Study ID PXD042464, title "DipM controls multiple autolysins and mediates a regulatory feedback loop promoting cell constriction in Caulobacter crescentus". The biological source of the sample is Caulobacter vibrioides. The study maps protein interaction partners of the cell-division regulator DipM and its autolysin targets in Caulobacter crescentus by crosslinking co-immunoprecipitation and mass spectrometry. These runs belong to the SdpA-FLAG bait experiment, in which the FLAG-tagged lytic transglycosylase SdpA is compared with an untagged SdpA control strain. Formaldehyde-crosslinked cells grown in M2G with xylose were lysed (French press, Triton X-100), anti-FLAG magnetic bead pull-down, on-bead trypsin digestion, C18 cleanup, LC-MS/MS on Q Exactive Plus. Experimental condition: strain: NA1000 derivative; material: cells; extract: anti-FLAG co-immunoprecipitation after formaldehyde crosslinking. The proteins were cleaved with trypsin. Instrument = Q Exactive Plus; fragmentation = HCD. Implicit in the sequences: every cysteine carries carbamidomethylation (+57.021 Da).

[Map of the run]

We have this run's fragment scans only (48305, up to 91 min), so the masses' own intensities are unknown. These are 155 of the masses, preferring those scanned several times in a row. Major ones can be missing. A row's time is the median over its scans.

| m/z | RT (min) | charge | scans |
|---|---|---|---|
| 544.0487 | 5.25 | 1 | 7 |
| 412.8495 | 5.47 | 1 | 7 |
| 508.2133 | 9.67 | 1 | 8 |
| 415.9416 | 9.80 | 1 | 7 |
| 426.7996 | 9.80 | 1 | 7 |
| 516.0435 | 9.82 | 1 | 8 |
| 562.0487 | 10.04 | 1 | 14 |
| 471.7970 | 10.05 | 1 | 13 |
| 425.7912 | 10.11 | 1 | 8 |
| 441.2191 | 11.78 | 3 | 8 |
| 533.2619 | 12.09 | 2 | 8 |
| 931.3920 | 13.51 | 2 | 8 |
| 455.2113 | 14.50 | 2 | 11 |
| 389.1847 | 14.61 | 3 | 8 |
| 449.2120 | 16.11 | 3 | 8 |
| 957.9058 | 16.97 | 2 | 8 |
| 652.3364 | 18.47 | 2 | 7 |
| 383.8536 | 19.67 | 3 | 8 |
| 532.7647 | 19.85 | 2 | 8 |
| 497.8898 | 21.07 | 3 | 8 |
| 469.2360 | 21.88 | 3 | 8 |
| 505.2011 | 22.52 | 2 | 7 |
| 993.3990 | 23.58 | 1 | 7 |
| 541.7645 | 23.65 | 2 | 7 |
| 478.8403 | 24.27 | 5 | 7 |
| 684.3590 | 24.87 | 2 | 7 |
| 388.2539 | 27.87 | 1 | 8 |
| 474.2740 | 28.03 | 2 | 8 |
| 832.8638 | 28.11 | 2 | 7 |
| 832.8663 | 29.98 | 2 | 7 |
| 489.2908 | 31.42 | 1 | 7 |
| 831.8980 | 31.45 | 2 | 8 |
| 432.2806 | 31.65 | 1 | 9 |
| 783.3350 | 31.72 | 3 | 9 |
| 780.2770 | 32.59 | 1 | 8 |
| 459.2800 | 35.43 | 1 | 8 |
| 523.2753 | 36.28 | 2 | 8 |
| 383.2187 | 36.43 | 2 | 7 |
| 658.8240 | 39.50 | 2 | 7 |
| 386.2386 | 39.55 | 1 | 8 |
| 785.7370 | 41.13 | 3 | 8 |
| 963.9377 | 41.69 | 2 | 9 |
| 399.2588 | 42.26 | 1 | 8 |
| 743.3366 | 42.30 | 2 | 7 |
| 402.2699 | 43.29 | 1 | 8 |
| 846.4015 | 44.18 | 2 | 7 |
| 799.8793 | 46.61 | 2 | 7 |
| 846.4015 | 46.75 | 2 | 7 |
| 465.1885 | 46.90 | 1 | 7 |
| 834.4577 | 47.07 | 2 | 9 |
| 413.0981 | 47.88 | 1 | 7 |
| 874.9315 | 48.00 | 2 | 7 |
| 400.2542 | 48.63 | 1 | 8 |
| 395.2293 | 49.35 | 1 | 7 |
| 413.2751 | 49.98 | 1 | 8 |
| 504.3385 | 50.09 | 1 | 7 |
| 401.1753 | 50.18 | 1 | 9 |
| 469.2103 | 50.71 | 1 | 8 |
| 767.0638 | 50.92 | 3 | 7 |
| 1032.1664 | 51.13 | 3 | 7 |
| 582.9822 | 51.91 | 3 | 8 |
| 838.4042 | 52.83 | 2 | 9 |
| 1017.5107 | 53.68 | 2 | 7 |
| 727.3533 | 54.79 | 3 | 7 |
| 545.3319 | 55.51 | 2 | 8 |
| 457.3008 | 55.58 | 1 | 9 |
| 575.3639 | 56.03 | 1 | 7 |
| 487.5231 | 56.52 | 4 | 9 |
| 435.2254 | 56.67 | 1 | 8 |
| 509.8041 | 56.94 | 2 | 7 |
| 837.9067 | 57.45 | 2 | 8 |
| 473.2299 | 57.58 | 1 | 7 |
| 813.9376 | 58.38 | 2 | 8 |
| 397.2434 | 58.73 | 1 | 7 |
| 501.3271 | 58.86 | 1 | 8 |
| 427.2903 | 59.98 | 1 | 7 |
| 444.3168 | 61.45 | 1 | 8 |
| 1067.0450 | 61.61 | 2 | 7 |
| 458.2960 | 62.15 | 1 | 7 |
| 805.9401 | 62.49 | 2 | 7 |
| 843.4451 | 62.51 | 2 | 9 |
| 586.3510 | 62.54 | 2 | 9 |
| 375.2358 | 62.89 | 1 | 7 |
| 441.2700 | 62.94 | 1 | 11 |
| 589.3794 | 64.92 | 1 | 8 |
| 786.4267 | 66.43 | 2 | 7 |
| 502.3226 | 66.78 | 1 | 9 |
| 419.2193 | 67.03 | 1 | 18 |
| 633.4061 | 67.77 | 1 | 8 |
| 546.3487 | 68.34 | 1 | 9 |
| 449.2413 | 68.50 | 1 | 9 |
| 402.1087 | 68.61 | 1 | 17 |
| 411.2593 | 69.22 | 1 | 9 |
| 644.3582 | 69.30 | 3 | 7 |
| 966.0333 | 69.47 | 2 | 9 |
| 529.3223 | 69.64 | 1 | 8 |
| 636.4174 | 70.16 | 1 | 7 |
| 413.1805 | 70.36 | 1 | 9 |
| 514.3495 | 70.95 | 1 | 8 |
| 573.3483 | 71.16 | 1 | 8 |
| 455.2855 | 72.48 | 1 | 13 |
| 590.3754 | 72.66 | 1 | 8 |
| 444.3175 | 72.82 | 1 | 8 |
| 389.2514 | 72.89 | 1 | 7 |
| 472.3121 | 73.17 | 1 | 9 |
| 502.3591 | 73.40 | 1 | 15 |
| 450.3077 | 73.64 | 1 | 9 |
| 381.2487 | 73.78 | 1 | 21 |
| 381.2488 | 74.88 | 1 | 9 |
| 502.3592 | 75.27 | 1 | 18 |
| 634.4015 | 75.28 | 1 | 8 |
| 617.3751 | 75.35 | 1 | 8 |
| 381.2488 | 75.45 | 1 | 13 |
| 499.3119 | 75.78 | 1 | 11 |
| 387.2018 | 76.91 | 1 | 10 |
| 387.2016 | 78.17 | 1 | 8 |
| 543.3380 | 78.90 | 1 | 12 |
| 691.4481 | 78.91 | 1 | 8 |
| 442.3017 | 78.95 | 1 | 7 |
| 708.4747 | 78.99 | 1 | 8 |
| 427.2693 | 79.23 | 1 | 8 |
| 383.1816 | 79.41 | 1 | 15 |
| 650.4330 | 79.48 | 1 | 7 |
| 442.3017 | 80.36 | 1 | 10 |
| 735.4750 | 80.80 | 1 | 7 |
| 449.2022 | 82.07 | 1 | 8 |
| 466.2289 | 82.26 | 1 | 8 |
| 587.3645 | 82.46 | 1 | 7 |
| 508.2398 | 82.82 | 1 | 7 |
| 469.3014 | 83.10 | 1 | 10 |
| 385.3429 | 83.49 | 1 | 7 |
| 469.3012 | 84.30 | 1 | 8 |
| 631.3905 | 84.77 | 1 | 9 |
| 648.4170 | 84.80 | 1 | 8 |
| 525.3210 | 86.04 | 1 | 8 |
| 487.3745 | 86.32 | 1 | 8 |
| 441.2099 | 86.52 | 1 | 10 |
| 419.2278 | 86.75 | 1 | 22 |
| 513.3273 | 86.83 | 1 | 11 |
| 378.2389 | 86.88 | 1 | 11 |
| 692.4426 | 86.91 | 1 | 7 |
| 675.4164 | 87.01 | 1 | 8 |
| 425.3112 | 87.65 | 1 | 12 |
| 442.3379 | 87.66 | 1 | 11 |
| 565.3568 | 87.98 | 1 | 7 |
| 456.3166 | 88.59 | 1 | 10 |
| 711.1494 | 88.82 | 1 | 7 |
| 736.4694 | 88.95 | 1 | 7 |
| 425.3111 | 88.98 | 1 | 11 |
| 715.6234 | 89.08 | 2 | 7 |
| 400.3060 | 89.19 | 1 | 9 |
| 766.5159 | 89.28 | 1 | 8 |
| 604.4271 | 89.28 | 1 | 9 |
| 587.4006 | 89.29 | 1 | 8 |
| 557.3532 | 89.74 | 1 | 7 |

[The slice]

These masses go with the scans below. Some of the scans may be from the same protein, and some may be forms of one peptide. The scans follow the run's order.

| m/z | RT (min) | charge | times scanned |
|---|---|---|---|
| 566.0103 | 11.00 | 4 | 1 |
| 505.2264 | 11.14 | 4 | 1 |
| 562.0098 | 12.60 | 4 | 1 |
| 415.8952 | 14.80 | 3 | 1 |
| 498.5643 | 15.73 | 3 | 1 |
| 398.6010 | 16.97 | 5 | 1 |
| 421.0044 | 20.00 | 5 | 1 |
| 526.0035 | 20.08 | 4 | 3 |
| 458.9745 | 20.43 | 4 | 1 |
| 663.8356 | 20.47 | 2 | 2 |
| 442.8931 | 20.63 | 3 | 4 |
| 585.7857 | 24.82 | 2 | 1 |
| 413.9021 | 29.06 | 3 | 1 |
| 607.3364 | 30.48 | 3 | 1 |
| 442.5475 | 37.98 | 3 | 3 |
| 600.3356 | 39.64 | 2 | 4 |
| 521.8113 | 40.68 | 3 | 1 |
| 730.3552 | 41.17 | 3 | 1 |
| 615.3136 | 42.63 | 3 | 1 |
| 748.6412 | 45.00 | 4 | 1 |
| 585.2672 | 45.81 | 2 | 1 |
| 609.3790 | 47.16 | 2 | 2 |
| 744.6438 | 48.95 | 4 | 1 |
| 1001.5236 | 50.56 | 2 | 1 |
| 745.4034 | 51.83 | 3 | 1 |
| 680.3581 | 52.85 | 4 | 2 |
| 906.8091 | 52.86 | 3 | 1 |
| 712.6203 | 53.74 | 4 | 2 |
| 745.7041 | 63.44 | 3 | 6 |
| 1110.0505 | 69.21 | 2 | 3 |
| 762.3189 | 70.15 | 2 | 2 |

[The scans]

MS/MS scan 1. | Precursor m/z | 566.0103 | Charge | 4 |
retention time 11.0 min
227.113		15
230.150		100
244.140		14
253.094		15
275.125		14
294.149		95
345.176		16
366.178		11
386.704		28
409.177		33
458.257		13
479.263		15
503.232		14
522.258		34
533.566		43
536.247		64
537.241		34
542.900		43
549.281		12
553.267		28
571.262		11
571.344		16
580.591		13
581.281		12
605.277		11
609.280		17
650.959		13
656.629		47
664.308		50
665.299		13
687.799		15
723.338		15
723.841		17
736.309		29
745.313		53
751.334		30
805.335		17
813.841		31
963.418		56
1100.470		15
Peptide matches:
- SRYEQSPDHHHDHLIDM(+15.99)K - 99%
Interpreted peaks:
227.113		15 (b2-NH3+)
230.150		100 (y2-CH4SO+)
244.140		14 (b2+)
253.094		15 (internal-DH)
275.125		14 (internal-HH)
294.149		95 (y2+)
345.176		16 (y3-CH4SO+)
366.178		11 (internal-DHL)
386.704		28 (y6++)
409.177		33 (y3+)
458.257		13 (y4-CH4SO+)
479.263		15 (internal-DHLI)
503.232		14 (internal-HDHL)
522.258		34 (y4+)
533.566		43 (?)
536.247		64 (b4+)
537.241		34 (?)
542.900		43 (b13+++)
549.281		12 (y9-CH4SO++)
553.267		28 (?)
571.262		11 (?)
571.344		16 (y5-CH4SO+)
580.591		13 (b14+++)
581.281		12 (y9++)
605.277		11 (?)
609.280		17 (?)
650.959		13 (?)
656.629		47 (b16+++)
664.308		50 (b5+)
665.299		13 (?)
687.799		15 (b11++)
723.338		15 (a6+)
723.841		17 (?)
736.309		29 (b12-H2O++)
745.313		53 (b12++)
751.334		30 (b6+)
805.335		17 (b13-NH3++)
813.841		31 (b13++)
963.418		56 (b8+)
1100.470		15 (b9+)

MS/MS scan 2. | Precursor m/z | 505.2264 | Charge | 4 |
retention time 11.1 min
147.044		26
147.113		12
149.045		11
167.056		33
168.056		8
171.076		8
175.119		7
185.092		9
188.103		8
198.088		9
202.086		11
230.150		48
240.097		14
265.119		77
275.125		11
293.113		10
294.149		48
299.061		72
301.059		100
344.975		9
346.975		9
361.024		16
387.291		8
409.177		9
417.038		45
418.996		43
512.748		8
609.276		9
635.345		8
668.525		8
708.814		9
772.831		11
Relative to scan 1, this peptide measures about 243.14 Da lighter. Recurring here: scan 1's y2+ and y3+. Shifted by that mass: that scan's b4+ to 293.11 (b2+ here).
Peptide matches:
- YEQSPDHHHDHLIDM(+15.99)K - 90%
Interpreted peaks:
147.044		26 (?)
147.113		12 (y1+)
149.045		11 (?)
167.056		33 (?)
168.056		8 (?)
171.076		8 (?)
175.119		7 (?)
185.092		9 (?)
188.103		8 (?)
198.088		9 (?)
202.086		11 (?)
230.150		48 (y2-CH4SO+)
240.097		14 (?)
265.119		77 (a2+)
275.125		11 (?)
293.113		10 (b2+)
294.149		48 (y2+)
299.061		72 (?)
301.059		100 (?)
344.975		9 (?)
346.975		9 (?)
361.024		16 (?)
387.291		8 (?)
409.177		9 (y3+)
417.038		45 (?)
418.996		43 (?)
512.748		8 (y8++)
609.276		9 (?)
635.345		8 (y5+)
668.525		8 (?)
708.814		9 (?)
772.831		11 (?)

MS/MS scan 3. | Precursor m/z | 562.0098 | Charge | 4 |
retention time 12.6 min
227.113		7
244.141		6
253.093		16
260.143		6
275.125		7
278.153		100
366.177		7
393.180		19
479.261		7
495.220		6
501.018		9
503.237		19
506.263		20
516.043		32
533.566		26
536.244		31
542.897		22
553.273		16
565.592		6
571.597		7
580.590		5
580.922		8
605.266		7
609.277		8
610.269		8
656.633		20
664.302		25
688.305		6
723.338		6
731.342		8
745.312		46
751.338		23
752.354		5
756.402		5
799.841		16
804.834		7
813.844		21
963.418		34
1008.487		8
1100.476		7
Compared with scan 1, the neutral mass is about 16.00 Da lighter. The peaks in common include that scan's b6+, b8+, b9+, b12++, b13++, b13+++, b14+++ and b16+++. Moved by the same mass: scan 1's y2+ to 278.15, y3+ to 393.18, y4+ to 506.26.
Peptide matches:
- SRYEQSPDHHHDHLIDMK - 99%
Interpreted peaks:
227.113		7 (b2-NH3+)
244.141		6 (b2+)
253.093		16 (internal-DH)
260.143		6 (y2-H2O+)
275.125		7 (internal-HH)
278.153		100 (y2+)
366.177		7 (internal-DHL)
393.180		19 (y3+)
479.261		7 (internal-DHLI)
495.220		6 (?)
501.018		9 (?)
503.237		19 (internal-HDHL)
506.263		20 (y4+)
516.043		32 (?)
533.566		26 (?)
536.244		31 (b4+)
542.897		22 (b13+++)
553.273		16 (?)
565.592		6 (?)
571.597		7 (?)
580.590		5 (b14+++)
580.922		8 (b14+++ iso1)
605.266		7 (?)
609.277		8 (?)
610.269		8 (b10-H2O++)
656.633		20 (b16+++)
664.302		25 (b5+)
688.305		6 (?)
723.338		6 (a6+)
731.342		8 (?)
745.312		46 (b12++)
751.338		23 (b6+)
752.354		5 (?)
756.402		5 (y6+)
799.841		16 (?)
804.834		7 (b13-H2O++)
813.844		21 (b13++)
963.418		34 (b8+)
1008.487		8 (y8+)
1100.476		7 (b9+)

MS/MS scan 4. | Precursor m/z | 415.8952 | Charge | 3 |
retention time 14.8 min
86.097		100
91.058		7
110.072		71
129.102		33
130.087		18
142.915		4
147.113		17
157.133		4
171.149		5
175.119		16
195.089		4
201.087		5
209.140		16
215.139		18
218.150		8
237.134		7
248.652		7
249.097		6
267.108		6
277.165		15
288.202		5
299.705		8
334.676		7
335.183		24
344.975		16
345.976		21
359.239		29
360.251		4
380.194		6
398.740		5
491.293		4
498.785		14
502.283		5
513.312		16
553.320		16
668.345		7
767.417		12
Peptide matches:
- LEHVVDGHALR - 99%
Interpreted peaks:
86.097		100 (immonium L/I)
91.058		7 (?)
110.072		71 (immonium H)
129.102		33 (?)
130.087		18 (?)
142.915		4 (?)
147.113		17 (?)
157.133		4 (?)
171.149		5 (?)
175.119		16 (y1+)
195.089		4 (internal-GH)
201.087		5 (?)
209.140		16 (internal-HV-CO)
215.139		18 (a2+)
218.150		8 (?)
237.134		7 (internal-HV)
248.652		7 (y4++)
249.097		6 (internal-EH-H2O)
267.108		6 (internal-EH)
277.165		15 (y5++)
288.202		5 (y2+)
299.705		8 (?)
334.676		7 (y6++)
335.183		24 (y9+++)
344.975		16 (?)
345.976		21 (?)
359.239		29 (y3+)
360.251		4 (?)
380.194		6 (b3+)
398.740		5 (?)
491.293		4 (?)
498.785		14 (?)
502.283		5 (y9++)
513.312		16 (?)
553.320		16 (y5+)
668.345		7 (y6+)
767.417		12 (y7+)

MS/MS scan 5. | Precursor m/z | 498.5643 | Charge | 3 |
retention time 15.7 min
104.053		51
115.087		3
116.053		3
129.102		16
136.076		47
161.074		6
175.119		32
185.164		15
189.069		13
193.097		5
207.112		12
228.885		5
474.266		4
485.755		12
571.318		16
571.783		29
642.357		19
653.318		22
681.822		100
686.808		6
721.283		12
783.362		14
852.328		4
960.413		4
Peptide matches:
- MGYGDRGDAPAVER - 99%
Interpreted peaks:
104.053		51 (immonium M)
115.087		3 (?)
116.053		3 (?)
129.102		16 (?)
136.076		47 (immonium Y)
161.074		6 (a2+)
175.119		32 (y1+)
185.164		15 (?)
189.069		13 (b2+)
193.097		5 (?)
207.112		12 (?)
228.885		5 (?)
474.266		4 (y4+)
485.755		12 (y9++)
571.318		16 (y5+)
571.783		29 (y11++)
642.357		19 (y6+)
653.318		22 (y12++)
681.822		100 (y13++)
686.808		6 (?)
721.283		12 (?)
783.362		14 (?)
852.328		4 (b8+)
960.413		4 (?)

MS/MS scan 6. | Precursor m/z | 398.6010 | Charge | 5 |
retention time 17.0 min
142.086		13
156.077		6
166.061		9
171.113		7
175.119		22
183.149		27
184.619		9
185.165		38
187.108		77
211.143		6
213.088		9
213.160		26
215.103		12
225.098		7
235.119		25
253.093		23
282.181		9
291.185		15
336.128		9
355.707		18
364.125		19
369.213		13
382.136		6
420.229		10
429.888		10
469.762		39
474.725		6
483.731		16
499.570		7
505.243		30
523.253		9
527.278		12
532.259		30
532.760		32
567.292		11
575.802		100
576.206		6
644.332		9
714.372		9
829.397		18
Peptide matches:
- VLSSAEDHPDVEELHRR - 99%
Interpreted peaks:
142.086		13 (?)
156.077		6 (?)
166.061		9 (?)
171.113		7 (?)
175.119		22 (y1+)
183.149		27 (?)
184.619		9 (?)
185.165		38 (a2+)
187.108		77 (internal-DV-CO)
211.143		6 (?)
213.088		9 (internal-PD)
213.160		26 (b2+)
215.103		12 (internal-DV)
225.098		7 (internal-DH-CO)
235.119		25 (internal-HP)
253.093		23 (internal-DH)
282.181		9 (b3-H2O+)
291.185		15 (y4++)
336.128		9 (?)
355.707		18 (y5++)
364.125		19 (internal-EDH-H2O)
369.213		13 (b4-H2O+)
382.136		6 (internal-EDH)
420.229		10 (y6++)
429.888		10 (y10+++)
469.762		39 (y7++)
474.725		6 (?)
483.731		16 (?)
499.570		7 (?)
505.243		30 (?)
523.253		9 (?)
527.278		12 (y8++)
532.259		30 (?)
532.760		32 (?)
567.292		11 (y9-NH3++)
575.802		100 (y9++)
576.206		6 (?)
644.332		9 (y10++)
714.372		9 (?)
829.397		18 (?)

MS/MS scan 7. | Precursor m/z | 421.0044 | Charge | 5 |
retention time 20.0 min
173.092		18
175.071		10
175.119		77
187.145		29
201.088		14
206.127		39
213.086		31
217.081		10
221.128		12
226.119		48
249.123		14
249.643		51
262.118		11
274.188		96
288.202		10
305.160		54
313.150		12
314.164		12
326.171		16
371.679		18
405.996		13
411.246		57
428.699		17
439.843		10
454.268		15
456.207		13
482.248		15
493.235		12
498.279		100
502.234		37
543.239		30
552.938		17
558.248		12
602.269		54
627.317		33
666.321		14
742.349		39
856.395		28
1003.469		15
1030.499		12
Peptide matches:
- GGSDKPDLKAEFNDESHVR - 99%
Interpreted peaks:
173.092		18 (internal-AE-CO)
175.071		10 (?)
175.119		77 (y1+)
187.145		29 (?)
201.088		14 (internal-AE)
206.127		39 (y3++)
213.086		31 (internal-PD)
217.081		10 (internal-ES)
221.128		12 (?)
226.119		48 (?)
249.123		14 (?)
249.643		51 (y4++)
262.118		11 (internal-FN)
274.188		96 (y2+)
288.202		10 (?)
305.160		54 (y5-H2O++)
313.150		12 (?)
314.164		12 (y5++)
326.171		16 (internal-PDL)
371.679		18 (y6++)
405.996		13 (?)
411.246		57 (y3+)
428.699		17 (y7++)
439.843		10 (?)
454.268		15 (internal-KPDL)
456.207		13 (internal-DKPD)
482.248		15 (y12+++)
493.235		12 (?)
498.279		100 (y4+)
502.234		37 (y8++)
543.239		30 (?)
552.938		17 (y14+++)
558.248		12 (y9-NH3++)
602.269		54 (y10++)
627.317		33 (y5+)
666.321		14 (y11++)
742.349		39 (y6+)
856.395		28 (y7+)
1003.469		15 (y8+)
1030.499		12 (?)

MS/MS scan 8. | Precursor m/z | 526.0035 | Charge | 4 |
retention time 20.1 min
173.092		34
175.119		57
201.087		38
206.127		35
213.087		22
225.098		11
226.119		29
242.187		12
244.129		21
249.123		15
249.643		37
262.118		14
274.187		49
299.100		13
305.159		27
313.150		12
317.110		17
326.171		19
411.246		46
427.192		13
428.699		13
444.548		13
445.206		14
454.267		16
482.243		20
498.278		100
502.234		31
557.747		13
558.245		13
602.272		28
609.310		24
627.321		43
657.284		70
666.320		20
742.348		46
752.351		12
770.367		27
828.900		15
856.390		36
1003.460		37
Same neutral mass as scan 7, at another charge and at about the same time. The peaks in common include scan 7's y6+, y7+, y7++, y8+, y8++, y10++, y11++ and y12+++.
Peptide matches:
- GGSDKPDLKAEFNDESHVR - 99%
Interpreted peaks:
173.092		34 (internal-AE-CO)
175.119		57 (y1+)
201.087		38 (internal-AE)
206.127		35 (y3++)
213.087		22 (internal-PD)
225.098		11 (internal-SH)
226.119		29 (?)
242.187		12 (internal-LK)
244.129		21 (internal-DK)
249.123		15 (?)
249.643		37 (y4++)
262.118		14 (internal-FN)
274.187		49 (y2+)
299.100		13 (b4-H2O+)
305.159		27 (y5-H2O++)
313.150		12 (?)
317.110		17 (b4+)
326.171		19 (internal-PDL)
411.246		46 (y3+)
427.192		13 (b5-H2O+)
428.699		13 (y7++)
444.548		13 (y11+++)
445.206		14 (b5+)
454.267		16 (internal-KPDL)
482.243		20 (y12+++)
498.278		100 (y4+)
502.234		31 (y8++)
557.747		13 (y9-H2O++)
558.245		13 (y9-NH3++)
602.272		28 (y10++)
609.310		24 (y5-H2O+)
627.321		43 (y5+)
657.284		70 (b7+)
666.320		20 (y11++)
742.348		46 (y6+)
752.351		12 (b8-H2O+)
770.367		27 (b8+)
828.900		15 (y14++)
856.390		36 (y7+)
1003.460		37 (y8+)

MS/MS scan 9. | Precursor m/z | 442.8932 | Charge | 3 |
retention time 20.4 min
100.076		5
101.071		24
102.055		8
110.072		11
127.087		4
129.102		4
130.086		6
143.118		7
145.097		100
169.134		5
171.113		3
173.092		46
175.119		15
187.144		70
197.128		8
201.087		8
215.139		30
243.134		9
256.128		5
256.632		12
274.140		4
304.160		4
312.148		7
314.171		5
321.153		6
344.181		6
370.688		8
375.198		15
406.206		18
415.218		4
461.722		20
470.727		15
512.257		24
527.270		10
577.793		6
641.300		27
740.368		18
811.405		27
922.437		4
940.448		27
Peptide matches:
- TATLEAVEHAER - 99%
Interpreted peaks:
100.076		5 (?)
101.071		24 (?)
102.055		8 (immonium E)
110.072		11 (immonium H)
127.087		4 (?)
129.102		4 (?)
130.086		6 (?)
143.118		7 (internal-AV-CO)
145.097		100 (a2+)
169.134		5 (?)
171.113		3 (internal-AV)
173.092		46 (b2+)
175.119		15 (y1+)
187.144		70 (internal-TL-CO)
197.128		8 (internal-TL-H2O)
201.087		8 (internal-EA)
215.139		30 (internal-TL)
243.134		9 (internal-LE)
256.128		5 (b3-H2O+)
256.632		12 (y4++)
274.140		4 (b3+)
304.160		4 (y2+)
312.148		7 (y5-H2O++)
314.171		5 (internal-LEA)
321.153		6 (y5++)
344.181		6 (internal-TLE)
370.688		8 (y6++)
375.198		15 (y3+)
406.206		18 (y7++)
415.218		4 (internal-ATLE)
461.722		20 (y8-H2O++)
470.727		15 (y8++)
512.257		24 (y4+)
527.270		10 (y9++)
577.793		6 (y10++)
641.300		27 (y5+)
740.368		18 (y6+)
811.405		27 (y7+)
922.437		4 (y8-H2O+)
940.448		27 (y8+)

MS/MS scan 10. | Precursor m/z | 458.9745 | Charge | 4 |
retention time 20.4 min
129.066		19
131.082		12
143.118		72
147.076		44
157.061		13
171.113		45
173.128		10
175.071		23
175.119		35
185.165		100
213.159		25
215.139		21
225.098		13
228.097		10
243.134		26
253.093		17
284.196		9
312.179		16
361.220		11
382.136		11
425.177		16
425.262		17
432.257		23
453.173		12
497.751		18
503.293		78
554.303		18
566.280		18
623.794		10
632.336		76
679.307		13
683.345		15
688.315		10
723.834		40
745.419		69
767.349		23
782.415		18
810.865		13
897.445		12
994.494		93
Against scan 6, this peptide measures about 156.10 Da lighter. Shared peaks include scan 6's b2+ and y1+. Moved by the same mass, divided by the ion's charge: scan 6's y9++ to 497.75 (y8++ here), y10++ to 566.28 (y9++ here).
Peptide matches:
- VLSSAEDHPDVEELHR - 99%
Interpreted peaks:
129.066		19 (?)
131.082		12 (?)
143.118		72 (?)
147.076		44 (internal-SS-CO)
157.061		13 (internal-SS-H2O)
171.113		45 (?)
173.128		10 (?)
175.071		23 (internal-SS)
175.119		35 (y1+)
185.165		100 (a2+)
213.159		25 (b2+)
215.139		21 (internal-EL-CO)
225.098		13 (internal-DH-CO)
228.097		10 (?)
243.134		26 (internal-EL)
253.093		17 (internal-DH)
284.196		9 (?)
312.179		16 (y2+)
361.220		11 (?)
382.136		11 (internal-EDH)
425.177		16 (?)
425.262		17 (y3+)
432.257		23 (?)
453.173		12 (internal-AEDH)
497.751		18 (y8++)
503.293		78 (?)
554.303		18 (y4+)
566.280		18 (y9++)
623.794		10 (y10++)
632.336		76 (?)
679.307		13 (y11-H2O++)
683.345		15 (y5+)
688.315		10 (y11++)
723.834		40 (y12++)
745.419		69 (?)
767.349		23 (y13++)
782.415		18 (y6+)
810.865		13 (y14++)
897.445		12 (y7+)
994.494		93 (y8+)
Probable second peptide in the scan: AVIEAAVSR [z=2] - b2+ at 171.11 | b3+ at 284.20 | y3+ at 361.22 | y4+ at 432.26 | y5+ at 503.29 | y6+ at 632.34 | y7+ at 745.42

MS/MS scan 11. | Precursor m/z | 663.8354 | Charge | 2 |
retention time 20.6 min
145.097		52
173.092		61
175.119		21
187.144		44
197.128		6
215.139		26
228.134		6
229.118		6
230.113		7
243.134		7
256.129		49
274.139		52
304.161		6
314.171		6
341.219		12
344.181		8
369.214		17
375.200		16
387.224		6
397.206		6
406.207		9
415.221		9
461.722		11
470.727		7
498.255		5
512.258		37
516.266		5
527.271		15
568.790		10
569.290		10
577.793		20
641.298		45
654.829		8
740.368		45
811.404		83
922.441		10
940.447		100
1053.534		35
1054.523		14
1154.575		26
Same neutral mass as scan 9, in a different charge state and at about the same time. Shared peaks include scan 9's y5+, y6+, y7+, y7++, y8+, y8++, y9++ and y10++.
Peptide matches:
- TATLEAVEHAER - 99%
Interpreted peaks:
145.097		52 (a2+)
173.092		61 (b2+)
175.119		21 (y1+)
187.144		44 (internal-TL-CO)
197.128		6 (internal-TL-H2O)
215.139		26 (internal-TL)
228.134		6 (?)
229.118		6 (internal-VE)
230.113		7 (?)
243.134		7 (internal-LE)
256.129		49 (b3-H2O+)
274.139		52 (b3+)
304.161		6 (y2+)
314.171		6 (internal-LEA)
341.219		12 (?)
344.181		8 (internal-TLE)
369.214		17 (b4-H2O+)
375.200		16 (y3+)
387.224		6 (b4+)
397.206		6 (?)
406.207		9 (y7++)
415.221		9 (internal-ATLE)
461.722		11 (y8-H2O++)
470.727		7 (y8++)
498.255		5 (b5-H2O+)
512.258		37 (y4+)
516.266		5 (b5+)
527.271		15 (y9++)
568.790		10 (y10-H2O++)
569.290		10 (b6-H2O+)
577.793		20 (y10++)
641.298		45 (y5+)
654.829		8 (parent-H2O++)
740.368		45 (y6+)
811.404		83 (y7+)
922.441		10 (y8-H2O+)
940.447		100 (y8+)
1053.534		35 (y9+)
1054.523		14 (?)
1154.575		26 (y10+)

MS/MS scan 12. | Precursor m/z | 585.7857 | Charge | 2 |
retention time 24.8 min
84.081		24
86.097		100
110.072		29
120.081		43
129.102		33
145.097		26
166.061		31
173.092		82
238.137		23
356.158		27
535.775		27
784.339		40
Relative to scan 11, the neutral mass is about 156.10 Da lighter. Shared peaks include scan 11's b2+. Moved by the same mass: scan 11's y4+ to 356.16 (y3+ here), y8+ to 784.34 (y7+ here).
Peptide matches:
- TATLEAVEHAE - 75%
Interpreted peaks:
84.081		24 (?)
86.097		100 (immonium L/I)
110.072		29 (immonium H)
120.081		43 (?)
129.102		33 (?)
145.097		26 (a2+)
166.061		31 (?)
173.092		82 (b2+)
238.137		23 (?)
356.158		27 (y3+)
535.775		27 (?)
784.339		40 (y7+)

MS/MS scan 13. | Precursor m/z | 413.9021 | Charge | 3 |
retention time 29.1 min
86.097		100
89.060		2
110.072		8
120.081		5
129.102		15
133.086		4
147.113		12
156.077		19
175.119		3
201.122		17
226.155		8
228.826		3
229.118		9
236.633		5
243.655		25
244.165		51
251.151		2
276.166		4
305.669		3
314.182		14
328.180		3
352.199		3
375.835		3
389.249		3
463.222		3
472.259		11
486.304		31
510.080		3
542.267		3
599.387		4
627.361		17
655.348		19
Peptide matches:
- AQREGLLPMPK - 99%
Interpreted peaks:
86.097		100 (immonium L/I)
89.060		2 (?)
110.072		8 (?)
120.081		5 (?)
129.102		15 (y1-H2O+)
133.086		4 (?)
147.113		12 (y1+)
156.077		19 (?)
175.119		3 (?)
201.122		17 (?)
226.155		8 (y2-H2O+)
228.826		3 (?)
229.118		9 (?)
236.633		5 (y4++)
243.655		25 (?)
244.165		51 (y2+)
251.151		2 (?)
276.166		4 (?)
305.669		3 (?)
314.182		14 (?)
328.180		3 (b6++)
352.199		3 (?)
375.835		3 (?)
389.249		3 (?)
463.222		3 (?)
472.259		11 (y4+)
486.304		31 (?)
510.080		3 (?)
542.267		3 (b5+)
599.387		4 (?)
627.361		17 (a6+)
655.348		19 (b6+)

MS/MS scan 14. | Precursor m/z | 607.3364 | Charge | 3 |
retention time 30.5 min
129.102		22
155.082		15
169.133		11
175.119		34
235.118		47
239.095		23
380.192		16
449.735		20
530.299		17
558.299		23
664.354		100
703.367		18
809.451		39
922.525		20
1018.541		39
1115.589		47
Peptide matches:
- RAHAIDPHISIATVYR - 90%
Interpreted peaks:
129.102		22 (?)
155.082		15 (?)
169.133		11 (?)
175.119		34 (y1+)
235.118		47 (internal-PH)
239.095		23 (?)
380.192		16 (?)
449.735		20 (b8++)
530.299		17 (y9++)
558.299		23 (?)
664.354		100 (b6+)
703.367		18 (?)
809.451		39 (y7+)
922.525		20 (?)
1018.541		39 (?)
1115.589		47 (?)

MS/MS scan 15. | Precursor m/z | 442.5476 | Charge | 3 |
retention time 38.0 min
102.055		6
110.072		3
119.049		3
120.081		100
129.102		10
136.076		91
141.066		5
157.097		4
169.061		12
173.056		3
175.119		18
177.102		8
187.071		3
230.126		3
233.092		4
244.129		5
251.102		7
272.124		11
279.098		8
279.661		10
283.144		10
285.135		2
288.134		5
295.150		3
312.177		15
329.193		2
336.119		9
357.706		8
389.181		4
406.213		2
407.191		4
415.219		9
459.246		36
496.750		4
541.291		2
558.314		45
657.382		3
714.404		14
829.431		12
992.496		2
Peptide matches:
- EGFYDGVVFHR - 99%
Interpreted peaks:
102.055		6 (a1+)
110.072		3 (immonium H)
119.049		3 (?)
120.081		100 (immonium F)
129.102		10 (internal-GV-CO)
136.076		91 (immonium Y)
141.066		5 (?)
157.097		4 (internal-GV)
169.061		12 (b2-H2O+)
173.056		3 (internal-DG)
175.119		18 (y1+)
177.102		8 (?)
187.071		3 (b2+)
230.126		3 (y3++)
233.092		4 (?)
244.129		5 (?)
251.102		7 (internal-YD-CO)
272.124		11 (internal-DGV)
279.098		8 (internal-YD)
279.661		10 (y4++)
283.144		10 (?)
285.135		2 (internal-FH)
288.134		5 (?)
295.150		3 (y2-NH3+)
312.177		15 (y2+)
329.193		2 (y5++)
336.119		9 (internal-YDG)
357.706		8 (y6++)
389.181		4 (?)
406.213		2 (y7-H2O++)
407.191		4 (?)
415.219		9 (y7++)
459.246		36 (y3+)
496.750		4 (y8++)
541.291		2 (y4-NH3+)
558.314		45 (y4+)
657.382		3 (y5+)
714.404		14 (y6+)
829.431		12 (y7+)
992.496		2 (y8+)

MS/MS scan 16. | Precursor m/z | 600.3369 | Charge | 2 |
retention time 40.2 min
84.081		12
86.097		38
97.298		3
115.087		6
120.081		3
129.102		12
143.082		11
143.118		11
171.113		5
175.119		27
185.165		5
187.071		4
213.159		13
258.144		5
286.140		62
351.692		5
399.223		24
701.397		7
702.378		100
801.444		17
Peptide matches:
- ADVLVPTITDR - 99%
Interpreted peaks:
84.081		12 (?)
86.097		38 (immonium L/I)
97.298		3 (?)
115.087		6 (?)
120.081		3 (?)
129.102		12 (?)
143.082		11 (?)
143.118		11 (?)
171.113		5 (?)
175.119		27 (y1+)
185.165		5 (internal-VL-CO)
187.071		4 (b2+)
213.159		13 (internal-VL)
258.144		5 (a3+)
286.140		62 (b3+)
351.692		5 (y6++)
399.223		24 (b4+)
701.397		7 (?)
702.378		100 (y6+)
801.444		17 (y7+)

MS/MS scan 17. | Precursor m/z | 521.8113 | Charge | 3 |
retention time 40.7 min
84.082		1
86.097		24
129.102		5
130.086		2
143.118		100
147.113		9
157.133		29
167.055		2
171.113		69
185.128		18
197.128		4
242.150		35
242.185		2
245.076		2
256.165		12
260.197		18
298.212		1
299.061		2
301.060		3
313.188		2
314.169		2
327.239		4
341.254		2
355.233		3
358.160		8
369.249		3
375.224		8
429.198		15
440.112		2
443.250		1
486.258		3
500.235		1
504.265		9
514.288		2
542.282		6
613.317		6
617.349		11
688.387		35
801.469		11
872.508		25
Peptide matches: no reliable match
A peptide near this m/z would explain some peaks: AVAIAIEDIK [z=2] - y1+ at 147.11 | b2+ at 171.11 | b3+ at 242.15 | y2+ at 260.20 | b4+ at 355.23 | y3+ at 375.22 | y4+ at 504.27 | y5+ at 617.35 | y6+ at 688.39 | y7+ at 801.47 | y8+ at 872.51

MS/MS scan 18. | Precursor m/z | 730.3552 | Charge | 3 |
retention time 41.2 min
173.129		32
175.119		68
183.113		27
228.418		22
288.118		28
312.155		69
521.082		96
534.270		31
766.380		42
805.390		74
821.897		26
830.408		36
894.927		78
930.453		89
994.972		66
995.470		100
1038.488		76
Peptide matches:
- LSEAEQAADREALAAEMIDR - 90%
Interpreted peaks:
173.129		32 (a2+)
175.119		68 (y1+)
183.113		27 (b2-H2O+)
228.418		22 (?)
288.118		28 (internal-SEA)
312.155		69 (b3-H2O+)
521.082		96 (?)
534.270		31 (y4+)
766.380		42 (y14++)
805.390		74 (y7+)
821.897		26 (y15-NH3++)
830.408		36 (y15++)
894.927		78 (y16++)
930.453		89 (y17++)
994.972		66 (y18++)
995.470		100 (y18++ iso1)
1038.488		76 (y19++)

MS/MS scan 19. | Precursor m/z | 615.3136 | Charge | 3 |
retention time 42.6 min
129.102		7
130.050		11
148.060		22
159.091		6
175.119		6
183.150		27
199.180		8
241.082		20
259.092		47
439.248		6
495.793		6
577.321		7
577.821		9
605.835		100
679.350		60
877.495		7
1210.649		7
Peptide matches:
- LIDHRLELYGM(+15.99)PLEE - 90%
Interpreted peaks:
129.102		7 (?)
130.050		11 (y1-H2O+)
148.060		22 (y1+)
159.091		6 (?)
175.119		6 (?)
183.150		27 (?)
199.180		8 (a2+)
241.082		20 (?)
259.092		47 (y2-H2O+)
439.248		6 (b7++)
495.793		6 (b8++)
577.321		7 (b9++)
577.821		9 (b9++ iso1)
605.835		100 (b10++)
679.350		60 (b11++)
877.495		7 (b7+)
1210.649		7 (b10+)

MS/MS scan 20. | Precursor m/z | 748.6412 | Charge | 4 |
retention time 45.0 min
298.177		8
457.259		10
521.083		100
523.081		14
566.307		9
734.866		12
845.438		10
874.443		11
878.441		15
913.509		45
Peptide matches:
- KIAM(+15.99)HVAATSPLSLSPDDLDPAAIEREK - 60%
Interpreted peaks:
298.177		8 (internal-SPL)
457.259		10 (y8++)
521.083		100 (?)
523.081		14 (?)
566.307		9 (?)
734.866		12 (y13++)
845.438		10 (?)
874.443		11 (?)
878.441		15 (y16++)
913.509		45 (y8+)

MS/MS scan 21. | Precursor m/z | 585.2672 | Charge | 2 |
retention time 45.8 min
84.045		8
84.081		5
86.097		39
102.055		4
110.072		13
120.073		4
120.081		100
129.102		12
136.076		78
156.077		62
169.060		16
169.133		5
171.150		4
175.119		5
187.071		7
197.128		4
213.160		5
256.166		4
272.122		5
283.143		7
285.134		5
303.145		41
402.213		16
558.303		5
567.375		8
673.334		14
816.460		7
Relative to scan 15, the neutral mass is about 156.10 Da lighter. Recurring here: that scan's b2+. Moved by the same mass: that scan's y2+ to 156.08 (y1+ here), y3+ to 303.15 (y2+ here), y4+ to 402.21 (y3+ here), y6+ to 558.30 (y5+ here), y7+ to 673.33 (y6+ here).
Peptide matches:
- EGFYDGVVFH - 99%
Interpreted peaks:
84.045		8 (immonium E-H2O)
84.081		5 (?)
86.097		39 (?)
102.055		4 (a1+)
110.072		13 (immonium H)
120.073		4 (?)
120.081		100 (immonium F)
129.102		12 (?)
136.076		78 (immonium Y)
156.077		62 (y1+)
169.060		16 (b2-H2O+)
169.133		5 (?)
171.150		4 (?)
175.119		5 (?)
187.071		7 (b2+)
197.128		4 (?)
213.160		5 (?)
256.166		4 (internal-GVV)
272.122		5 (internal-DGV)
283.143		7 (?)
285.134		5 (y2-H2O+)
303.145		41 (y2+)
402.213		16 (y3+)
558.303		5 (y5+)
567.375		8 (?)
673.334		14 (y6+)
816.460		7 (?)

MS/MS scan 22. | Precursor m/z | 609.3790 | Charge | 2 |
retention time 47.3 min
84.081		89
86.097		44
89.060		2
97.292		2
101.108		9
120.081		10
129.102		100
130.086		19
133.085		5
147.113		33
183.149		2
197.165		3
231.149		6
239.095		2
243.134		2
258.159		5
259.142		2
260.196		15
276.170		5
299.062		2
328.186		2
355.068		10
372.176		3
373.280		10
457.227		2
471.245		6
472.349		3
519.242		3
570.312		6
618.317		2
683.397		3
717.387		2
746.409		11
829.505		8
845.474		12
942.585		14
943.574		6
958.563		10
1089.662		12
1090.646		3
Peptide matches:
- KFLEEVVLLK - 99%
Interpreted peaks:
84.081		89 (immonium K-NH3)
86.097		44 (immonium L/I)
89.060		2 (?)
97.292		2 (?)
101.108		9 (a1+)
120.081		10 (immonium F)
129.102		100 (y1-H2O+)
130.086		19 (y1-NH3+)
133.085		5 (?)
147.113		33 (y1+)
183.149		2 (?)
197.165		3 (?)
231.149		6 (?)
239.095		2 (?)
243.134		2 (internal-LE)
258.159		5 (b2-H2O+)
259.142		2 (b2-NH3+)
260.196		15 (y2+)
276.170		5 (b2+)
299.062		2 (?)
328.186		2 (internal-EVV)
355.068		10 (?)
372.176		3 (internal-LEE)
373.280		10 (y3+)
457.227		2 (internal-EEVV)
471.245		6 (internal-LEEV)
472.349		3 (y4+)
519.242		3 (internal-FLEE)
570.312		6 (?)
618.317		2 (?)
683.397		3 (?)
717.387		2 (?)
746.409		11 (b6+)
829.505		8 (y7+)
845.474		12 (b7+)
942.585		14 (y8+)
943.574		6 (?)
958.563		10 (b8+)
1089.662		12 (y9+)
1090.646		3 (?)

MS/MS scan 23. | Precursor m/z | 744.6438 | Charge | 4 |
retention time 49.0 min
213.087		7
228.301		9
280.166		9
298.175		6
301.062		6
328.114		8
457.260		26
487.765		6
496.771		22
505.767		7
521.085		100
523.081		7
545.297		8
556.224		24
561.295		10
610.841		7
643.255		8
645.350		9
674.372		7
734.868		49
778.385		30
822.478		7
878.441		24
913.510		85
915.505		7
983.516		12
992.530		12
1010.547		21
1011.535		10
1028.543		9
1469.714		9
Peptide matches:
- KIAMHVAATSPLSLSPDDLDPAAIEREK - 90%
Interpreted peaks:
213.087		7 (internal-PD)
228.301		9 (?)
280.166		9 (internal-SPL-H2O)
298.175		6 (internal-SPL)
301.062		6 (?)
328.114		8 (internal-PDD)
457.260		26 (y8++)
487.765		6 (?)
496.771		22 (b10-H2O++)
505.767		7 (b10++)
521.085		100 (?)
523.081		7 (?)
545.297		8 (b11-H2O++)
556.224		24 (internal-PDDLD)
561.295		10 (y4+)
610.841		7 (b12++)
643.255		8 (?)
645.350		9 (b13-H2O++)
674.372		7 (y5+)
734.868		49 (y13++)
778.385		30 (y14++)
822.478		7 (b8+)
878.441		24 (y16++)
913.510		85 (y8+)
915.505		7 (?)
983.516		12 (y18++)
992.530		12 (b10-H2O+)
1010.547		21 (b10+)
1011.535		10 (?)
1028.543		9 (y9+)
1469.714		9 (?)

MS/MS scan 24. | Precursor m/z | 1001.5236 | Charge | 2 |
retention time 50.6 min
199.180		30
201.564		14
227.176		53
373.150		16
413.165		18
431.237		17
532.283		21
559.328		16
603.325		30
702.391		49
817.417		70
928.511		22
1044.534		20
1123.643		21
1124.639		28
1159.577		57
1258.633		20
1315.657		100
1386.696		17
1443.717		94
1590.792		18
Peptide matches:
- LIANFGAGVDNIDVATANAR - 99%
Interpreted peaks:
199.180		30 (a2+)
201.564		14 (?)
227.176		53 (b2+)
373.150		16 (?)
413.165		18 (?)
431.237		17 (y4+)
532.283		21 (y5+)
559.328		16 (b5+)
603.325		30 (y6+)
702.391		49 (y7+)
817.417		70 (y8+)
928.511		22 (?)
1044.534		20 (y10+)
1123.643		21 (?)
1124.639		28 (?)
1159.577		57 (y11+)
1258.633		20 (y12+)
1315.657		100 (y13+)
1386.696		17 (y14+)
1443.717		94 (y15+)
1590.792		18 (y16+)

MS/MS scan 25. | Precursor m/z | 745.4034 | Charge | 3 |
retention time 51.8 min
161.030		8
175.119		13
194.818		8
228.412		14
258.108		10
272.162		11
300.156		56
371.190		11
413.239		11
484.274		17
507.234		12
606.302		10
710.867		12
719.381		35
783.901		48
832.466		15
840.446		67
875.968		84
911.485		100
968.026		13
Peptide matches:
- ADLLAALEQNEASAPAARPGLR - 90%
Interpreted peaks:
161.030		8 (?)
175.119		13 (y1+)
194.818		8 (?)
228.412		14 (?)
258.108		10 (internal-EQ)
272.162		11 (a3+)
300.156		56 (b3+)
371.190		11 (internal-LEQ)
413.239		11 (b4+)
484.274		17 (b5+)
507.234		12 (?)
606.302		10 (?)
710.867		12 (y14-NH3++)
719.381		35 (y14++)
783.901		48 (y15++)
832.466		15 (?)
840.446		67 (y16++)
875.968		84 (y17++)
911.485		100 (y18++)
968.026		13 (y19++)

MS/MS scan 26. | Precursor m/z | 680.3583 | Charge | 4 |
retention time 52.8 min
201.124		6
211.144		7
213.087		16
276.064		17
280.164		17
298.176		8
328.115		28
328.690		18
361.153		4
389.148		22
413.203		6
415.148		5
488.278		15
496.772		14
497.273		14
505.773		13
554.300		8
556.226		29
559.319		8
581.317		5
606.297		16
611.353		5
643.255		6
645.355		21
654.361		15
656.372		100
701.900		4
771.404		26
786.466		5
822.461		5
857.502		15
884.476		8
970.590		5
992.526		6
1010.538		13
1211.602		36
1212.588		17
Relative to scan 23, the neutral mass is about 257.14 Da lighter. Shared peaks include scan 23's b8+, b10+ and b10++. Moved by the same mass, divided by the ion's charge: scan 23's y8+ to 656.37 (y6+ here), y8++ to 328.69 (y6++ here), y9+ to 771.40 (y7+ here), y13++ to 606.30 (y11++ here).
Peptide matches:
- KIAMHVAATSPLSLSPDDLDPAAIER - 90%
Interpreted peaks:
201.124		6 (internal-LS)
211.144		7 (internal-PL)
213.087		16 (internal-PD)
276.064		17 (?)
280.164		17 (y5++)
298.176		8 (internal-SPL)
328.115		28 (internal-PDD)
328.690		18 (y6++)
361.153		4 (?)
389.148		22 (?)
413.203		6 (internal-LSPD)
415.148		5 (internal-SPDD)
488.278		15 (y4+)
496.772		14 (b10-H2O++)
497.273		14 (b10-NH3++)
505.773		13 (b10++)
554.300		8 (b11++)
556.226		29 (internal-PDDLD)
559.319		8 (y5+)
581.317		5 (b5+)
606.297		16 (y11++)
611.353		5 (?)
643.255		6 (?)
645.355		21 (b13-H2O++)
654.361		15 (b13++)
656.372		100 (y6+)
701.900		4 (b14-H2O++)
771.404		26 (y7+)
786.466		5 (?)
822.461		5 (b8+)
857.502		15 (?)
884.476		8 (y8+)
970.590		5 (?)
992.526		6 (b10-H2O+)
1010.538		13 (b10+)
1211.602		36 (y11+)
1212.588		17 (?)

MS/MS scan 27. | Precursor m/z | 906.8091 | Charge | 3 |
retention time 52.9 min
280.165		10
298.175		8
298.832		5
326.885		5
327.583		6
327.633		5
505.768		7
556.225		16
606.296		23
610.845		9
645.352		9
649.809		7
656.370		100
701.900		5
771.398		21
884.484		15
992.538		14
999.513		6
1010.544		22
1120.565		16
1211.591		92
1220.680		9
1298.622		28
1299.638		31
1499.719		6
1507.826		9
Same neutral mass as scan 26, in a different charge state and at about the same time. Recurring here: scan 26's b10+, y5++, y6+, y7+, y8+, y11+ and y11++.
Peptide matches:
- KIAMHVAATSPLSLSPDDLDPAAIER - 90%
Interpreted peaks:
280.165		10 (y5++)
298.175		8 (internal-SPL)
298.832		5 (?)
326.885		5 (?)
327.583		6 (?)
327.633		5 (?)
505.768		7 (?)
556.225		16 (internal-PDDLD)
606.296		23 (y11++)
610.845		9 (b12++)
645.352		9 (b13-H2O++)
649.809		7 (y12++)
656.370		100 (y6+)
701.900		5 (b14-H2O++)
771.398		21 (y7+)
884.484		15 (y8+)
992.538		14 (b10-H2O+)
999.513		6 (y9+)
1010.544		22 (b10+)
1120.565		16 (?)
1211.591		92 (y11+)
1220.680		9 (b12+)
1298.622		28 (y12+)
1299.638		31 (?)
1499.719		6 (?)
1507.826		9 (b15+)

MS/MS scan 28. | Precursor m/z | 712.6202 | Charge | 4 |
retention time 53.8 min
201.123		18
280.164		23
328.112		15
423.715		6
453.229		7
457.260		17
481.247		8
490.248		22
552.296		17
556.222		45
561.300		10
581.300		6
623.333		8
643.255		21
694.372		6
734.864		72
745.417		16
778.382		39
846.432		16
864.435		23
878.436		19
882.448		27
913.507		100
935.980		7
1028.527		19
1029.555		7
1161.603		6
Compared with scan 23, the neutral mass is about 128.09 Da lighter. The peaks in common include that scan's y4+, y8+, y8++, y9+, y13++, y14++ and y16++. Shifted by that mass: that scan's b8+ to 694.37 (b7+ here), b10+ to 882.45 (b9+ here).
Peptide matches:
- IAMHVAATSPLSLSPDDLDPAAIEREK - 99%
Interpreted peaks:
201.123		18 (internal-LS)
280.164		23 (?)
328.112		15 (internal-PDD)
423.715		6 (?)
453.229		7 (b4+)
457.260		17 (y8++)
481.247		8 (b10-H2O++)
490.248		22 (b10++)
552.296		17 (b5+)
556.222		45 (internal-PDDLD)
561.300		10 (y4+)
581.300		6 (b12-H2O++)
623.333		8 (b6+)
643.255		21 (?)
694.372		6 (b7+)
734.864		72 (y13++)
745.417		16 (y6+)
778.382		39 (y14++)
846.432		16 (?)
864.435		23 (b9-H2O+)
878.436		19 (y16++)
882.448		27 (b9+)
913.507		100 (y8+)
935.980		7 (?)
1028.527		19 (y9+)
1029.555		7 (?)
1161.603		6 (b12-H2O+)

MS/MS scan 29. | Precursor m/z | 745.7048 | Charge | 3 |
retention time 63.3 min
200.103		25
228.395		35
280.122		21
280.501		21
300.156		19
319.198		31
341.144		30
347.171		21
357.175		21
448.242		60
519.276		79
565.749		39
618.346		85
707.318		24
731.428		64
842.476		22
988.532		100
Peptide matches:
- QAFVM(+15.99)NPDQTVEQLVAETAK - 90%
Interpreted peaks:
200.103		25 (b2+)
228.395		35 (?)
280.122		21 (?)
280.501		21 (?)
300.156		19 (internal-VAE)
319.198		31 (y3+)
341.144		30 (internal-PDQ)
347.171		21 (b3+)
357.175		21 (internal-VEQ)
448.242		60 (y4+)
519.276		79 (y5+)
565.749		39 (?)
618.346		85 (y6+)
707.318		24 (b6+)
731.428		64 (y7+)
842.476		22 (?)
988.532		100 (y9+)

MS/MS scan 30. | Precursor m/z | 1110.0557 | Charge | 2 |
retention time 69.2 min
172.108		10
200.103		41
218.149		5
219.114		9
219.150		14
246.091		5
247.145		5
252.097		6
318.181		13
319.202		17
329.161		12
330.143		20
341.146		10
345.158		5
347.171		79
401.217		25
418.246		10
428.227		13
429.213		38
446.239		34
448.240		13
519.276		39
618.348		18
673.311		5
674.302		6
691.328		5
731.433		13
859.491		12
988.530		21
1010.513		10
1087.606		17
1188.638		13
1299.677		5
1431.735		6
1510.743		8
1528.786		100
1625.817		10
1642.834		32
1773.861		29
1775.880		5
Compared with scan 29, this peptide measures about 16.00 Da lighter. The peaks in common include scan 29's b2+, b3+, y3+, y4+, y5+, y6+, y7+ and y9+. Shifted by that mass: that scan's b6+ to 691.33.
Peptide matches:
- QAFVMNPDQTVEQLVAETAK - 99%
Interpreted peaks:
172.108		10 (a2+)
200.103		41 (b2+)
218.149		5 (y2+)
219.114		9 (internal-AF)
219.150		14 (internal-FV-CO)
246.091		5 (internal-MN)
247.145		5 (internal-FV)
252.097		6 (?)
318.181		13 (internal-AFV)
319.202		17 (y3+)
329.161		12 (b3-H2O+)
330.143		20 (b3-NH3+)
341.146		10 (internal-PDQ)
345.158		5 (internal-VMN)
347.171		79 (b3+)
401.217		25 (?)
418.246		10 (a4+)
428.227		13 (b4-H2O+)
429.213		38 (b4-NH3+)
446.239		34 (b4+)
448.240		13 (y4+)
519.276		39 (y5+)
618.348		18 (y6+)
673.311		5 (b6-H2O+)
674.302		6 (b6-NH3+)
691.328		5 (b6+)
731.433		13 (y7+)
859.491		12 (y8+)
988.530		21 (y9+)
1010.513		10 (y18++)
1087.606		17 (y10+)
1188.638		13 (y11+)
1299.677		5 (y12-NH3+)
1431.735		6 (y13+)
1510.743		8 (?)
1528.786		100 (y14+)
1625.817		10 (y15-NH3+)
1642.834		32 (y15+)
1773.861		29 (y16+)
1775.880		5 (?)

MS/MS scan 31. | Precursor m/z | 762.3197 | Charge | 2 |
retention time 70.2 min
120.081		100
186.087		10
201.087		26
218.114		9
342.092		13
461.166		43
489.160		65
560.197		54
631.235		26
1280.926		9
Peptide matches:
- (-17.03)-QDDFAAEVASMTGQA - 90%
Interpreted peaks:
120.081		100 (immonium F)
186.087		10 (internal-GQ)
201.087		26 (y2-NH3+)
218.114		9 (y2+)
342.092		13 (b3+)
461.166		43 (a4+)
489.160		65 (b4+)
560.197		54 (b5+)
631.235		26 (b6+)
1280.926		9 (?)

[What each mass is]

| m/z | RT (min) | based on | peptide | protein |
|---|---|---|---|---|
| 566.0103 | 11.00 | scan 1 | SRYEQSPDHHHDHLIDM(+15.99)K | fur |
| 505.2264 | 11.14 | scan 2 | YEQSPDHHHDHLIDM(+15.99)K | fur |
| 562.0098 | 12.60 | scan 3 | SRYEQSPDHHHDHLIDMK | fur |
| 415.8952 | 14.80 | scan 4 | LEHVVDGHALR | glnD |
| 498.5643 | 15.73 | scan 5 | MGYGDRGDAPAVER | glnD |
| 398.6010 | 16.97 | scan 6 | VLSSAEDHPDVEELHRR | fur |
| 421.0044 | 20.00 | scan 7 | GGSDKPDLKAEFNDESHVR | Peptidyl-prolyl cis-trans isomerase (A0A0H3C7Y1) |
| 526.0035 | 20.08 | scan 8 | GGSDKPDLKAEFNDESHVR | Peptidyl-prolyl cis-trans isomerase (A0A0H3C7Y1) |
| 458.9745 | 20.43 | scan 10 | VLSSAEDHPDVEELHR | fur |
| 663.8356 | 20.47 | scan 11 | TATLEAVEHAER | DUF883 domain-containing protein (A0A0H3CC69) |
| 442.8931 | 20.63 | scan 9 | TATLEAVEHAER | DUF883 domain-containing protein (A0A0H3CC69) |
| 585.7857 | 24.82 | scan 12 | TATLEAVEHAE (uncertain) | DUF883 domain-containing protein (A0A0H3CC69), if the peptide is right |
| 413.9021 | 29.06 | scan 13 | AQREGLLPMPK | rpsU |
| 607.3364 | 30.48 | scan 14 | RAHAIDPHISIATVYR | fur |
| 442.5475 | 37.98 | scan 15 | EGFYDGVVFHR | Peptidyl-prolyl cis-trans isomerase (A0A0H3C7Y1) |
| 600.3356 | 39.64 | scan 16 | ADVLVPTITDR | Gluconate 2-dehydrogenase/glyoxylate reductase/hydroxypyruvate reductase (A0A0H3CE75) |
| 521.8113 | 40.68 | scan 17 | unlabelled | - |
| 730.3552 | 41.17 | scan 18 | LSEAEQAADREALAAEMIDR | mfd |
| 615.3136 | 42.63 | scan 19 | LIDHRLELYGM(+15.99)PLEE | fur |
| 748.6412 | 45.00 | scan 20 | KIAM(+15.99)HVAATSPLSLSPDDLDPAAIEREK (uncertain) | tsf, if the peptide is right |
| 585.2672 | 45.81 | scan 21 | EGFYDGVVFH | Peptidyl-prolyl cis-trans isomerase (A0A0H3C7Y1) |
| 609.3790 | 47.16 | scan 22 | KFLEEVVLLK | tsf |
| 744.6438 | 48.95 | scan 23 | KIAMHVAATSPLSLSPDDLDPAAIEREK | tsf |
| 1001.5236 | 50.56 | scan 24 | LIANFGAGVDNIDVATANAR | Gluconate 2-dehydrogenase/glyoxylate reductase/hydroxypyruvate reductase (A0A0H3CE75) |
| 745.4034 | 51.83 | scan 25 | ADLLAALEQNEASAPAARPGLR | glnD |
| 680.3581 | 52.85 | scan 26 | KIAMHVAATSPLSLSPDDLDPAAIER | tsf |
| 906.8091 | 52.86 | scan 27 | KIAMHVAATSPLSLSPDDLDPAAIER | tsf |
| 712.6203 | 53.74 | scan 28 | IAMHVAATSPLSLSPDDLDPAAIEREK | tsf |
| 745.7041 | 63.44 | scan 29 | QAFVM(+15.99)NPDQTVEQLVAETAK | tsf |
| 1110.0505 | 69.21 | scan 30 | QAFVMNPDQTVEQLVAETAK | tsf |
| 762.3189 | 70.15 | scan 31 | (-17.03)-QDDFAAEVASMTGQA | tsf |

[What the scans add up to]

- Scans 1, 2, 3, 6, 10, 14 and 19: 6 peptides of Ferric uptake regulation protein (fur, A0A0H3C2M1). These scans cover residues 25-56, 77-94 and 121-135 of its 135 residues.
- Scans 4, 5 and 25: 3 peptides of Bifunctional uridylyltransferase/uridylyl-removing enzyme (glnD, B8GWX0). These scans cover residues 10-20, 317-330 and 911-932 of its 940 residues.
- Scans 7, 8, 15 and 21: 3 peptides of Peptidyl-prolyl cis-trans isomerase (CCNA_01655, A0A0H3C7Y1). These scans cover residues 40-50 and 68-86 of its 155 residues.
- Scans 16 and 24: 2 peptides of Gluconate 2-dehydrogenase/glyoxylate reductase/hydroxypyruvate reductase (CCNA_03838, A0A0H3CE75). These scans cover residues 49-59 and 74-93 of its 328 residues.
- Scans 22, 23, 26, 27, 28, 29, 30 and 31: 6 peptides of Elongation factor Ts (tsf, B8GWS2). These scans cover residues 191-218, 245-274 and 298-312 of its 312 residues. Scan 20 may belong here too.